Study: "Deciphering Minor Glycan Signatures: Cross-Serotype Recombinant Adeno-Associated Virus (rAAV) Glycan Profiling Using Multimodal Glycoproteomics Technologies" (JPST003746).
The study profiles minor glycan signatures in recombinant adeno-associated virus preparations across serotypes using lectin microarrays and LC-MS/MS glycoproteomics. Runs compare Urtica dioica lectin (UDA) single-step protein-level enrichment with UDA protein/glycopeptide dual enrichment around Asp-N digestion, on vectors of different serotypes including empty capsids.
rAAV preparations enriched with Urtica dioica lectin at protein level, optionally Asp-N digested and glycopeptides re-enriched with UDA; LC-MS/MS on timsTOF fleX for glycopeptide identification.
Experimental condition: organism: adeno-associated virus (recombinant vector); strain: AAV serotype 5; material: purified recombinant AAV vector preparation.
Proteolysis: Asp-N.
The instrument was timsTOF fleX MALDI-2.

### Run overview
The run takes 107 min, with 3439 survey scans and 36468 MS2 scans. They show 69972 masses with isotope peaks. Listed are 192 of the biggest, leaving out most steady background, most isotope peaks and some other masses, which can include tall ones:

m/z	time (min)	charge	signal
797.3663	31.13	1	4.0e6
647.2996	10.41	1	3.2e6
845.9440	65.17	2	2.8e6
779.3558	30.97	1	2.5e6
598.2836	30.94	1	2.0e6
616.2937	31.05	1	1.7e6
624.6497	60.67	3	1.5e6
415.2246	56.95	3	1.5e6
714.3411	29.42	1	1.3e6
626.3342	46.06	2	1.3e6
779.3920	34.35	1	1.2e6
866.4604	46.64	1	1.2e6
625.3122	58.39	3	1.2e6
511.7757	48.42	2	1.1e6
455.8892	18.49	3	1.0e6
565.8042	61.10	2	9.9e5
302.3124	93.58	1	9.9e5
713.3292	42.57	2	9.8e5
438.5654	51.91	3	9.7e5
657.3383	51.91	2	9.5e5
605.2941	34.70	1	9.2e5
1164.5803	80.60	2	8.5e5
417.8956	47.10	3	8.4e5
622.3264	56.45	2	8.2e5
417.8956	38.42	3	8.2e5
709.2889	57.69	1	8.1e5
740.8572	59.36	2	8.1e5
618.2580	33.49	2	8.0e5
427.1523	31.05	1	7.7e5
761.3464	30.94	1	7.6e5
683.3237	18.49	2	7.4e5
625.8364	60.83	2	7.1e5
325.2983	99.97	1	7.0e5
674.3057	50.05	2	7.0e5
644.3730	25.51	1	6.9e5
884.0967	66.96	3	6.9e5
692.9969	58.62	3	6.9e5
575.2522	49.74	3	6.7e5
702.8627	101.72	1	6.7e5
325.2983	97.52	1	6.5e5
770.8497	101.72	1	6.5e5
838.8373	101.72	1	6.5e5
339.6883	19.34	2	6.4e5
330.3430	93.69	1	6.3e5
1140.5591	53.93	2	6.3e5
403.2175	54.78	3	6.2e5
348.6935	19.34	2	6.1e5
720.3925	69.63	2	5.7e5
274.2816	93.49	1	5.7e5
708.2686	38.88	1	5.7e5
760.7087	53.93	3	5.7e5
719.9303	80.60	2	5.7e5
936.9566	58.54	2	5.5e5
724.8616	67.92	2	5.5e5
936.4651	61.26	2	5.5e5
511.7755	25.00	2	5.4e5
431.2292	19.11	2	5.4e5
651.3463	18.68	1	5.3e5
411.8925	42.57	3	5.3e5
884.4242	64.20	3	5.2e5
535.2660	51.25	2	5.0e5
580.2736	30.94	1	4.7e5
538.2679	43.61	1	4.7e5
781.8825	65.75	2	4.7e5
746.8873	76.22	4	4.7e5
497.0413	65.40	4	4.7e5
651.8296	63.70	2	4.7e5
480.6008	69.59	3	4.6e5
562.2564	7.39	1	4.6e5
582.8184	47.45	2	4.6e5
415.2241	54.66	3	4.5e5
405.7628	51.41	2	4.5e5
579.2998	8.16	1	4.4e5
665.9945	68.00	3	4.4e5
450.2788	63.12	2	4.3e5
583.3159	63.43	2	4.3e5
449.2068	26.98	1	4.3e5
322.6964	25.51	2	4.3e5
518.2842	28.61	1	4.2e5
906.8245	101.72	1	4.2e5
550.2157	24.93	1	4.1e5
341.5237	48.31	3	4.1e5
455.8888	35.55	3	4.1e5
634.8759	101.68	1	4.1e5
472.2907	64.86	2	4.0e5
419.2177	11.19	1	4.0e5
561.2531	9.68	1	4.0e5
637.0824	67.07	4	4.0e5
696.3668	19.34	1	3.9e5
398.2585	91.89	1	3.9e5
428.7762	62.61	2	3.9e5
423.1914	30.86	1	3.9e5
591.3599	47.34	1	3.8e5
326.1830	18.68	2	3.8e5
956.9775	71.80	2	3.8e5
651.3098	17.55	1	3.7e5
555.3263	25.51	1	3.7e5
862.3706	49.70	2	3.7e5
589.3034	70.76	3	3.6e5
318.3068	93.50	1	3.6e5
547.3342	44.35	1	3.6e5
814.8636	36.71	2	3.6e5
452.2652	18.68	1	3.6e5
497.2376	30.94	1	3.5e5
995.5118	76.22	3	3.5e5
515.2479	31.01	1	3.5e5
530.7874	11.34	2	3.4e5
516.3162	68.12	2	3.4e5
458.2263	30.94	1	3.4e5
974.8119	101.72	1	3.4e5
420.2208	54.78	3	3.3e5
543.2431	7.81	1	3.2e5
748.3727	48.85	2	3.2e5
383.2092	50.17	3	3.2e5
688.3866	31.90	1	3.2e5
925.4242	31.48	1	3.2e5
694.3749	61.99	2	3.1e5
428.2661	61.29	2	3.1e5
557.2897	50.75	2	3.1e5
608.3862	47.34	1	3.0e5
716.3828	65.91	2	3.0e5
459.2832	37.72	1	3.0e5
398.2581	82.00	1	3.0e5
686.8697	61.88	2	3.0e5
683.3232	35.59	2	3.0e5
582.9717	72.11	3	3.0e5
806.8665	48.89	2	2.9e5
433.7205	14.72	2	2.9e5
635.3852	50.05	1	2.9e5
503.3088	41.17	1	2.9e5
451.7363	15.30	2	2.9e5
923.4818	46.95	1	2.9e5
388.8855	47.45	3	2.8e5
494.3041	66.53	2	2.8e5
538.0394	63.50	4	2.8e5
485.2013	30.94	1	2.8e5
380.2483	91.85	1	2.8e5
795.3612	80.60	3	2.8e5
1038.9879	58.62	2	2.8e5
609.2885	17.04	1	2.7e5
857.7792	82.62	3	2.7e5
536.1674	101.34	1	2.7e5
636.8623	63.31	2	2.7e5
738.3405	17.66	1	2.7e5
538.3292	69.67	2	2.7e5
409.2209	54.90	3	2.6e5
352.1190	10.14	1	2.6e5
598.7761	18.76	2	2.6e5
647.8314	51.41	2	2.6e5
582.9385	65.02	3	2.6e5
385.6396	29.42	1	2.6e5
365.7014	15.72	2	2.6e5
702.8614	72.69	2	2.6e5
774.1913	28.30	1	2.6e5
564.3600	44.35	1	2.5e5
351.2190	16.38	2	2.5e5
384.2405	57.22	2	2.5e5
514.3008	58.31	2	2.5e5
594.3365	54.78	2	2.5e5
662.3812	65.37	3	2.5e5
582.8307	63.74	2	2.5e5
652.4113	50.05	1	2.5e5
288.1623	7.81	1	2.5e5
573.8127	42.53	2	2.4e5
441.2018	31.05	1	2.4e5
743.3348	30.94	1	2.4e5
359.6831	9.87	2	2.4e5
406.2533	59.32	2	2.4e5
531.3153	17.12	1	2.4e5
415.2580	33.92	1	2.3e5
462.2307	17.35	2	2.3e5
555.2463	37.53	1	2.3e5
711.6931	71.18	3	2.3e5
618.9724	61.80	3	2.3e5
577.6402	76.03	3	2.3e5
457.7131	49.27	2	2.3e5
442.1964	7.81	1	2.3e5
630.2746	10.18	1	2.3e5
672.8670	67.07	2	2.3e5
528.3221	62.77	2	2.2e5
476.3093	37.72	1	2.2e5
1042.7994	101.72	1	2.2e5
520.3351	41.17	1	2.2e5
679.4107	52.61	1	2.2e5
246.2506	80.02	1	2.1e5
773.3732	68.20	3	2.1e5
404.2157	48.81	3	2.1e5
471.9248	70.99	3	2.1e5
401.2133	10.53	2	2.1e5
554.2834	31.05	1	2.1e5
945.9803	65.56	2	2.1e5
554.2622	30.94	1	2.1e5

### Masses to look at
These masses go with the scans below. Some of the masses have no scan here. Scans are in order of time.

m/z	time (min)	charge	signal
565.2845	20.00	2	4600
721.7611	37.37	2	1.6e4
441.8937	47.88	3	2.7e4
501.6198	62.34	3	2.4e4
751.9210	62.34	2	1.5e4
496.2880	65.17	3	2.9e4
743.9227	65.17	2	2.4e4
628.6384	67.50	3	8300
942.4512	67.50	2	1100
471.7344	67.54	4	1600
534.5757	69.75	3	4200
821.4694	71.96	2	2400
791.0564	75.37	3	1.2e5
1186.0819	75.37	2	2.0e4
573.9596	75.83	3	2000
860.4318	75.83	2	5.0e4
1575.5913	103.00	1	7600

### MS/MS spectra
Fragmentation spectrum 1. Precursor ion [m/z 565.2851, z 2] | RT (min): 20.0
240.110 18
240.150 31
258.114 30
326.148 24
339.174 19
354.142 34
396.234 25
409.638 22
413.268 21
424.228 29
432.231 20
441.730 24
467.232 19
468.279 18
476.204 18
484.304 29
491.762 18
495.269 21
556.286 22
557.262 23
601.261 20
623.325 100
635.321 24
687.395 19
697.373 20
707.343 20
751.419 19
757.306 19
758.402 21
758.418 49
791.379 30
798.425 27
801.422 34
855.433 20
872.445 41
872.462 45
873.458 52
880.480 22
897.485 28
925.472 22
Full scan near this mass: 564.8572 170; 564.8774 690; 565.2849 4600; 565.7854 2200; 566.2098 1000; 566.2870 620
Ranking:
1. EQNLRQGVDA (confidence 80%)
Fragment ions: [(354.142, "b3-H2O+"), (467.232, "b4-H2O+"), (491.762, "y9-H2O++"), (556.286, "parent-H2O++"), (623.325, "b5-H2O+"), (758.418, "y7+"), (855.433, "y8-NH3+"), (872.462, "y8+"), (897.485, "a8+"), (925.472, "b8+")]

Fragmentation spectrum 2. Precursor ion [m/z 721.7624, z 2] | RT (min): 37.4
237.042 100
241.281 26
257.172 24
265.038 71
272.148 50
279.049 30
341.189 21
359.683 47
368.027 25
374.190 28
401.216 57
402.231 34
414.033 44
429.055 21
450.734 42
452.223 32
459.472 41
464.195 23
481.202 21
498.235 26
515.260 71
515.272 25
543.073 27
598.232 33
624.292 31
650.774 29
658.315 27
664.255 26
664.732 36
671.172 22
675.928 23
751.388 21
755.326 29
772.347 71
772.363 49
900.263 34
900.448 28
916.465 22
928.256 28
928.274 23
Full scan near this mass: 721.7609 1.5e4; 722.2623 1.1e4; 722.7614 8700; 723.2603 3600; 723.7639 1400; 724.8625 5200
Ranking:
1. DC[+45.9877]C[+45.9877]EKQEPERN (confidence 90%)
Fragment ions: [(237.042, "a2+"), (265.038, "b2+"), (414.033, "b3+"), (450.734, "y7++"), (498.235, "y4-NH3+"), (515.260, "y4+"), (543.073, "b4+"), (664.255, "y10++"), (671.172, "b5+"), (755.326, "y6-NH3+"), (772.363, "y6+"), (900.448, "y7+"), (928.274, "b7+")]

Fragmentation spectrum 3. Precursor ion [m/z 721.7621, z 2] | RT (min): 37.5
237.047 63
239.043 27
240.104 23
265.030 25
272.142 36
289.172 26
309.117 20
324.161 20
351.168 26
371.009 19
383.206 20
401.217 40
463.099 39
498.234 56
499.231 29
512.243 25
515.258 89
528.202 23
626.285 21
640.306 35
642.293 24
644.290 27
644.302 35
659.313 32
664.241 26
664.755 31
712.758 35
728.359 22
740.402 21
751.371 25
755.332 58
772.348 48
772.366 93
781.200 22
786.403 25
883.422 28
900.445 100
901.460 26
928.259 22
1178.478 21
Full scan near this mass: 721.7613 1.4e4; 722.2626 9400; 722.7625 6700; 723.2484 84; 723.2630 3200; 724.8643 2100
The same precursor as scan 2 and at about the same time. Shared peaks include that scan's b2+, b7+, y4+, y6+, y7+ and y10++.
Ranking:
1. DC[+45.9877]C[+45.9877]EKQEPERN (confidence 90%)
Fragment ions: [(265.030, "b2+"), (498.234, "y4-NH3+"), (512.243, "internal-EPER"), (515.258, "y4+"), (626.285, "y5-H2O+"), (644.302, "y5+"), (664.241, "y10++"), (712.758, "parent-H2O++"), (755.332, "y6-NH3+"), (772.366, "y6+"), (781.200, "b6-H2O+"), (883.422, "y7-NH3+"), (900.445, "y7+"), (928.259, "b7+"), (1178.478, "y9+")]

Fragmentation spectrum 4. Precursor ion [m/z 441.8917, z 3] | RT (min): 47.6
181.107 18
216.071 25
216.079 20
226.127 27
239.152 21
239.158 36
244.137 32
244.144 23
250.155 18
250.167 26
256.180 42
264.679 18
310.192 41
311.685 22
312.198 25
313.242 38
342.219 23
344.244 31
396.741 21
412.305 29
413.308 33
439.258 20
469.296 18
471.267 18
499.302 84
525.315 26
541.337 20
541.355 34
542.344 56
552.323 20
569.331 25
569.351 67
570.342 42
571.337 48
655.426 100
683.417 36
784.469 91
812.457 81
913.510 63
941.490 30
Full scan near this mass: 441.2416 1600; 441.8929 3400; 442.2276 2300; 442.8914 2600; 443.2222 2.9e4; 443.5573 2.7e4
Ranking:
1. DKVRALEESNY (confidence 95%)
Fragment ions: [(250.155, "b4++"), (342.219, "b6++"), (471.267, "b8++"), (499.302, "b4+"), (542.344, "a5+"), (552.323, "b5-H2O+"), (570.342, "b5+"), (655.426, "a6+"), (683.417, "b6+"), (784.469, "a7+"), (812.457, "b7+"), (913.510, "a8+"), (941.490, "b8+")]

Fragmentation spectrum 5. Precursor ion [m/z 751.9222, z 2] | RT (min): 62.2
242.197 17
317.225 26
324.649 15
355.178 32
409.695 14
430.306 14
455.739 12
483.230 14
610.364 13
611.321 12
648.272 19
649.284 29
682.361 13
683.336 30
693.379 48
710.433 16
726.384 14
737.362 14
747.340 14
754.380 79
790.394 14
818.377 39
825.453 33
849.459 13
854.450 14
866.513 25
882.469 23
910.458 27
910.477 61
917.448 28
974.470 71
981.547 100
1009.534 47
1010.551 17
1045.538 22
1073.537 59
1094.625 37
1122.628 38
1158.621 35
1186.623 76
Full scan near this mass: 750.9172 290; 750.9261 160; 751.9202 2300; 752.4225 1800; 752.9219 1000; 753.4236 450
Ranking:
1. DM[Oxidation]RQTVAVGVIKAV (confidence 99%)
Fragment ions: [(409.695, "b7++"), (430.306, "y4+"), (483.230, "b4-CH4SO+"), (648.272, "b5+"), (693.379, "b13++"), (747.340, "b6+"), (754.380, "b7-CH4SO+"), (818.377, "b7+"), (910.477, "b9-CH4SO+"), (917.448, "b8+"), (974.470, "b9+"), (1009.534, "b10-CH4SO+"), (1045.538, "a10+"), (1073.537, "b10+"), (1122.628, "b11-CH4SO+"), (1158.621, "a11+"), (1186.623, "b11+")]

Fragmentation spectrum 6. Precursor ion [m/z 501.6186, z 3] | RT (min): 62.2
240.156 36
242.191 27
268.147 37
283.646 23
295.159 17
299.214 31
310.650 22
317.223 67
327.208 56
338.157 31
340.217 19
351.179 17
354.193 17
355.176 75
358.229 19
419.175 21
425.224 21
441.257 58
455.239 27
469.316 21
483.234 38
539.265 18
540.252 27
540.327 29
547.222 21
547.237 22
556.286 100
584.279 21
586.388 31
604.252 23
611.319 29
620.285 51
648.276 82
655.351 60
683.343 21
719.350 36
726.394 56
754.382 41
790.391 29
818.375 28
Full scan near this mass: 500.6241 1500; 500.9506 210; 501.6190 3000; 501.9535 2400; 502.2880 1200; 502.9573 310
Ranking:
1. DM[Oxidation]RQTVAVGVIKAV (confidence 90%)
Fragment ions: [(317.223, "y3+"), (419.175, "b3+"), (547.222, "b4+"), (584.279, "b5-CH4SO+"), (586.388, "y6+"), (648.276, "b5+"), (683.343, "b6-CH4SO+"), (754.382, "b7-CH4SO+"), (818.375, "b7+")]

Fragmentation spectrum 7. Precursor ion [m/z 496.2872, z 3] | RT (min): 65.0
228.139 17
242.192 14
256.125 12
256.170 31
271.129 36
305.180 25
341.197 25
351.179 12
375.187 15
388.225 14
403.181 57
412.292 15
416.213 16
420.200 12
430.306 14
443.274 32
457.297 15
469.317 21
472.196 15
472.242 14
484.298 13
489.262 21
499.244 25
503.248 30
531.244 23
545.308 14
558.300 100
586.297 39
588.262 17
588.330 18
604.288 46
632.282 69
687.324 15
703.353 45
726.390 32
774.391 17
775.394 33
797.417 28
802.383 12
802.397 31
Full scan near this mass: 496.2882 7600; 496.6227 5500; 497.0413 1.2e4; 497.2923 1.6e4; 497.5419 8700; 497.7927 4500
Relative to scan 5, this peptide measures about 15.99 Da lighter. The peaks in common include that scan's y4+. Shifted by that mass: scan 5's b5+ to 632.282, b7+ to 802.383.
Ranking:
1. DMRQTVAVGVIKAV (confidence 90%)
Fragment ions: [(375.187, "a3+"), (403.181, "b3+"), (412.292, "y4-H2O+"), (430.306, "y4+"), (531.244, "b4+"), (604.288, "a5+"), (632.282, "b5+"), (802.383, "b7+")]

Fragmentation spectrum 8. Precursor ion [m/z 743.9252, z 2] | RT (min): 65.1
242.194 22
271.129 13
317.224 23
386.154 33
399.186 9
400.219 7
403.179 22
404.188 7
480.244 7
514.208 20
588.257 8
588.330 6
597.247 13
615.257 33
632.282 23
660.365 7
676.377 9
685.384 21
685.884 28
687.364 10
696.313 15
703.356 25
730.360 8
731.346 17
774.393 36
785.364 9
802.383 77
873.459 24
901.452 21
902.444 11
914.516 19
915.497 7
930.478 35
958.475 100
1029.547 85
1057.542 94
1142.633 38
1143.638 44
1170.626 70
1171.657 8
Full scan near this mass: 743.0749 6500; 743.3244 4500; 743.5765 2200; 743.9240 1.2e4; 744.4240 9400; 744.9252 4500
Same neutral mass as scan 7, at another charge and at about the same time. The peaks in common include scan 7's b3+, b5+ and b7+.
Ranking:
1. DMRQTVAVGVIKAV (confidence 99%)
Fragment ions: [(317.224, "y3+"), (386.154, "b3-NH3+"), (400.219, "internal-QTVA"), (403.179, "b3+"), (514.208, "b4-NH3+"), (615.257, "b5-NH3+"), (632.282, "b5+"), (676.377, "b13-H2O++"), (685.384, "b13++"), (685.884, "b13++ 13C"), (703.356, "a6+"), (731.346, "b6+"), (774.393, "a7+"), (785.364, "b7-NH3+"), (802.383, "b7+"), (873.459, "a8+"), (901.452, "b8+"), (930.478, "a9+"), (958.475, "b9+"), (1029.547, "a10+"), (1057.542, "b10+"), (1142.633, "a11+"), (1143.638, "a11+ 13C"), (1170.626, "b11+")]

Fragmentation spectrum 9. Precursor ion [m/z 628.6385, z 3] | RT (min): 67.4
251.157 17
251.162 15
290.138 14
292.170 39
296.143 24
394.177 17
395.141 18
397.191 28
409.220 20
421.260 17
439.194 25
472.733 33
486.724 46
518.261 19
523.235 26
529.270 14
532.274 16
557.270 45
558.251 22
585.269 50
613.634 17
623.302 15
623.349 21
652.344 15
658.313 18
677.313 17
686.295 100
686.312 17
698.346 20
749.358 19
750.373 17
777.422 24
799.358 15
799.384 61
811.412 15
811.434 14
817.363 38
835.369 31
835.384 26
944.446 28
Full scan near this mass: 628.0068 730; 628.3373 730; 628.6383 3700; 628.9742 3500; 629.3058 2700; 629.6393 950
Ranking:
1. DSGKSTTTGHLIYKC[+45.9877]GGI (confidence 90%)
Fragment ions: [(395.141, "y4+"), (409.220, "internal-TGHL"), (486.724, "b10++"), (523.235, "y5+"), (558.251, "b6-H2O+"), (677.313, "b7+"), (686.295, "y6+"), (799.384, "y7+"), (817.363, "b9-H2O+"), (835.384, "b9+")]

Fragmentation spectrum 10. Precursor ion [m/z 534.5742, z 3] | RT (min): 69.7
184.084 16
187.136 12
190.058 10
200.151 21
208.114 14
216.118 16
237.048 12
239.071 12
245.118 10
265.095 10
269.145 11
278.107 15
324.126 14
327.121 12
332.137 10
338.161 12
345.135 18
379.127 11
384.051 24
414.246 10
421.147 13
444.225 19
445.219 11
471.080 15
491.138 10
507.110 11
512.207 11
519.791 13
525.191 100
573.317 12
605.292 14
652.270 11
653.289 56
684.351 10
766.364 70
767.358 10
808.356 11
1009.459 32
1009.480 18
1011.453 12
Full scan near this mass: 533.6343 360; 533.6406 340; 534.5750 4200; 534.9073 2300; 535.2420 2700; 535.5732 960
Ranking:
1. DC[+45.9877]KSLGWLKSNC[+45.9877]R (confidence 90%)
Fragment ions: [(444.225, "internal-SLGW"), (525.191, "y4+"), (605.292, "y10++"), (653.289, "y5+"), (766.364, "y6+"), (1009.480, "y8+")]

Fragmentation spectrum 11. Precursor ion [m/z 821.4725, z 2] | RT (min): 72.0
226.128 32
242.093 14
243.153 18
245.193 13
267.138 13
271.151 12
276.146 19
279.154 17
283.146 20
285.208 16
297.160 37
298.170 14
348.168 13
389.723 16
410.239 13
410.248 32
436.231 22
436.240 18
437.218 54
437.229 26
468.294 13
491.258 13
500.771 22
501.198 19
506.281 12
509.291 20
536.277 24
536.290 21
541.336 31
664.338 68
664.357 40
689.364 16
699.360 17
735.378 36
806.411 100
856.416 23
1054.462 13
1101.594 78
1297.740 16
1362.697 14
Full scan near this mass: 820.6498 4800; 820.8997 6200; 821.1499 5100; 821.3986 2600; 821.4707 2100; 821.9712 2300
Ranking:
1. DAIHVGAAAPVVPQALI (confidence 90%)
Fragment ions: [(410.239, "internal-PQAL"), (437.218, "b4+"), (536.277, "b5+"), (541.336, "y5+"), (664.338, "b7+"), (735.378, "b8+"), (806.411, "b9+"), (1101.594, "b12+")]

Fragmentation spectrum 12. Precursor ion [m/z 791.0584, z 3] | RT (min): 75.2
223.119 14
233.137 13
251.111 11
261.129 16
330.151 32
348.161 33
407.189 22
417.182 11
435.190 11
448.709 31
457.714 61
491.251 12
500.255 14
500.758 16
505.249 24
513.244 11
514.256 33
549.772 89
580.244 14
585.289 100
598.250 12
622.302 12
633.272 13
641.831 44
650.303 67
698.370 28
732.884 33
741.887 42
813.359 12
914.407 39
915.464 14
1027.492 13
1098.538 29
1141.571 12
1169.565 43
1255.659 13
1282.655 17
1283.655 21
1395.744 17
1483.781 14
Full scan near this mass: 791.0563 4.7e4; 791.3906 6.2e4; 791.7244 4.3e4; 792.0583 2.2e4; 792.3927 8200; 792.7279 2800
Ranking:
1. DSGPRHYTIAALLSPYSYSTTA (confidence 99%)
Fragment ions: [(407.189, "b7++"), (435.190, "internal-SPYS"), (448.709, "b8-H2O++"), (457.714, "b8++"), (505.249, "b9-H2O++"), (513.244, "b5+"), (514.256, "b9++"), (549.772, "b10++"), (585.289, "b11++"), (598.250, "internal-PYSYS"), (622.302, "a6+"), (633.272, "b6-NH3+"), (641.831, "b12++"), (650.303, "b6+"), (698.370, "b13++"), (732.884, "b14-H2O++"), (741.887, "b14++"), (813.359, "b7+"), (914.407, "b8+"), (915.464, "b17++"), (1027.492, "b9+"), (1098.538, "b10+"), (1141.571, "b21++"), (1169.565, "b11+"), (1282.655, "b12+"), (1283.655, "b12+ 13C"), (1395.744, "b13+")]

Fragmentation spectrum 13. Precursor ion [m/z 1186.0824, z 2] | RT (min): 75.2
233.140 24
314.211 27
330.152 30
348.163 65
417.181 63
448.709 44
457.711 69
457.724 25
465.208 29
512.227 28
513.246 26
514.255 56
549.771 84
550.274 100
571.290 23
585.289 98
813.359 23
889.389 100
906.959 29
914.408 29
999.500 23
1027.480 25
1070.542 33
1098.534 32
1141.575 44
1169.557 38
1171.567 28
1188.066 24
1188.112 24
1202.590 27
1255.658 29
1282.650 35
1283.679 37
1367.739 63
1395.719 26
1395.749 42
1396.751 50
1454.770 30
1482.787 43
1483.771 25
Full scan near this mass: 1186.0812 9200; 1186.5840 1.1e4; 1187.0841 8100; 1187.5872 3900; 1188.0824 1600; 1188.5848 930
Same neutral mass as scan 12, at another charge and at about the same time. The peaks in common include that scan's b8+, b9+, b10+, b11+, b11++, b12+, b13+ and b21++.
Ranking:
1. DSGPRHYTIAALLSPYSYSTTA (confidence 90%)
Fragment ions: [(513.246, "b5+"), (585.289, "b11++"), (813.359, "b7+"), (889.389, "y8+"), (906.959, "b17-NH3++"), (914.408, "b8+"), (999.500, "y18-NH3++"), (1027.480, "b9+"), (1098.534, "b10+"), (1141.575, "b21++"), (1169.557, "b11+"), (1202.590, "y11+"), (1282.650, "b12+"), (1367.739, "a13+"), (1395.749, "b13+"), (1396.751, "b13+ 13C"), (1454.770, "a14+"), (1482.787, "b14+")]

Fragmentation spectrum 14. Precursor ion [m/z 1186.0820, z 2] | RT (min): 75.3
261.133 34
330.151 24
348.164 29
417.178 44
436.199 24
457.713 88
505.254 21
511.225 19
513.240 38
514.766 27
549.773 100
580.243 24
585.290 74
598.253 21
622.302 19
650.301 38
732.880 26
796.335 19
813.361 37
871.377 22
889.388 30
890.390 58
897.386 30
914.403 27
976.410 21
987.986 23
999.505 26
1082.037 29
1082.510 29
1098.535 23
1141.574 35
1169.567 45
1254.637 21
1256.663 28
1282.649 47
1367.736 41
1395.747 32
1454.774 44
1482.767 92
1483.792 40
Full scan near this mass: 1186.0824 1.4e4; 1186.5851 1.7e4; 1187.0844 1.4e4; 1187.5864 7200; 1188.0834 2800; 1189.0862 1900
The same precursor as scan 13 and at about the same time. The peaks in common include that scan's b10+, b11+, b11++, b12+, b13+, b14+, b21++ and y8+.
Ranking:
1. DSGPRHYTIAALLSPYSYSTTA (confidence 90%)
Fragment ions: [(513.240, "b5+"), (585.290, "b11++"), (598.253, "internal-PYSYS"), (622.302, "a6+"), (650.301, "b6+"), (732.880, "b14-H2O++"), (796.335, "b7-NH3+"), (813.361, "b7+"), (871.377, "y8-H2O+"), (889.388, "y8+"), (897.386, "b8-NH3+"), (914.403, "b8+"), (976.410, "y9+"), (987.986, "b18-H2O++"), (999.505, "y18-NH3++"), (1082.037, "b20-H2O++"), (1082.510, "b20-NH3++"), (1098.535, "b10+"), (1141.574, "b21++"), (1169.567, "b11+"), (1282.649, "b12+"), (1367.736, "a13+"), (1395.747, "b13+"), (1454.774, "a14+"), (1482.767, "b14+")]

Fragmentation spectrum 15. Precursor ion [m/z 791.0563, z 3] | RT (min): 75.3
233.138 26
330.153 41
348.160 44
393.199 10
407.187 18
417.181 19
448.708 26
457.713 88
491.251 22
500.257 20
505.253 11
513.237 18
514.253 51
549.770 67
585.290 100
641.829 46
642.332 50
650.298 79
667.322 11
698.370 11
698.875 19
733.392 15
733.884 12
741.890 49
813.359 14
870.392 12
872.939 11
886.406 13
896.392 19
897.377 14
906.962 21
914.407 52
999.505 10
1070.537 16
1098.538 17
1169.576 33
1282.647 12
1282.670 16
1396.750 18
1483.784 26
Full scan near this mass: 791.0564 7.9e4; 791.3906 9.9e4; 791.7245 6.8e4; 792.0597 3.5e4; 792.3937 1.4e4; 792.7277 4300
Same neutral mass as scan 14, at another charge and at about the same time. Recurring here: scan 14's b5+, b6+, b7+, b8+, b10+, b11+, b11++ and b12+.
Ranking:
1. DSGPRHYTIAALLSPYSYSTTA (confidence 90%)
Fragment ions: [(407.187, "b7++"), (448.708, "b8-H2O++"), (457.713, "b8++"), (505.253, "b9-H2O++"), (513.237, "b5+"), (514.253, "b9++"), (549.770, "b10++"), (585.290, "b11++"), (641.829, "b12++"), (642.332, "b12++ 13C"), (650.298, "b6+"), (698.370, "b13++"), (698.875, "b13++ 13C"), (741.890, "b14++"), (813.359, "b7+"), (896.392, "b8-H2O+"), (897.377, "b8-NH3+"), (906.962, "b17-NH3++"), (914.407, "b8+"), (999.505, "y18-NH3++"), (1070.537, "a10+"), (1098.538, "b10+"), (1169.576, "b11+"), (1282.647, "b12+")]

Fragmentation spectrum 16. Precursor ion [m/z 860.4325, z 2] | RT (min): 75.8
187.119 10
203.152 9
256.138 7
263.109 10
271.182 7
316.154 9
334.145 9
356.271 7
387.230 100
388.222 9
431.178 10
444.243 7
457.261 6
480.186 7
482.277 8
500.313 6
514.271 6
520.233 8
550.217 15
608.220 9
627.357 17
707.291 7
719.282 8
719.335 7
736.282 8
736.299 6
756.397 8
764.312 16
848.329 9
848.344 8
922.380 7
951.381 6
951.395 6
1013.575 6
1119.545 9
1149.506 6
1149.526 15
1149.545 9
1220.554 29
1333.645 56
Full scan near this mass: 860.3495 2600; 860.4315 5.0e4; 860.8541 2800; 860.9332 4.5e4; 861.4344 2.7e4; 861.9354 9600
Ranking:
1. DVTDFEGWKAAIPSAL (confidence 90%)
Fragment ions: [(316.154, "b3+"), (387.230, "y4+"), (431.178, "b4+"), (500.313, "y5+"), (707.291, "b6+"), (764.312, "b7+"), (1013.575, "y10+"), (1149.526, "b10+"), (1220.554, "b11+"), (1333.645, "b12+")]

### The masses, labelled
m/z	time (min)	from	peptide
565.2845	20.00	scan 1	EQNLRQGVDA (uncertain)
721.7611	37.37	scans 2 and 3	DC[+45.9877]C[+45.9877]EKQEPERN
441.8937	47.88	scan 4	DKVRALEESNY
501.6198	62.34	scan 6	DM[Oxidation]RQTVAVGVIKAV
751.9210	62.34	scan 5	DM[Oxidation]RQTVAVGVIKAV
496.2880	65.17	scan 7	DMRQTVAVGVIKAV
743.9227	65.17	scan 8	DMRQTVAVGVIKAV
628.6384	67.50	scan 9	DSGKSTTTGHLIYKC[+45.9877]GGI
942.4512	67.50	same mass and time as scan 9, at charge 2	DSGKSTTTGHLIYKC[+45.9877]GGI
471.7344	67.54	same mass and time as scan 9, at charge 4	DSGKSTTTGHLIYKC[+45.9877]GGI
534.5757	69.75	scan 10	DC[+45.9877]KSLGWLKSNC[+45.9877]R
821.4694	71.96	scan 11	DAIHVGAAAPVVPQALI
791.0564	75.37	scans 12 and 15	DSGPRHYTIAALLSPYSYSTTA
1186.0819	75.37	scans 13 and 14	DSGPRHYTIAALLSPYSYSTTA
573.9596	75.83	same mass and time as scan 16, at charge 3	DVTDFEGWKAAIPSAL
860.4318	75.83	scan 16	DVTDFEGWKAAIPSAL
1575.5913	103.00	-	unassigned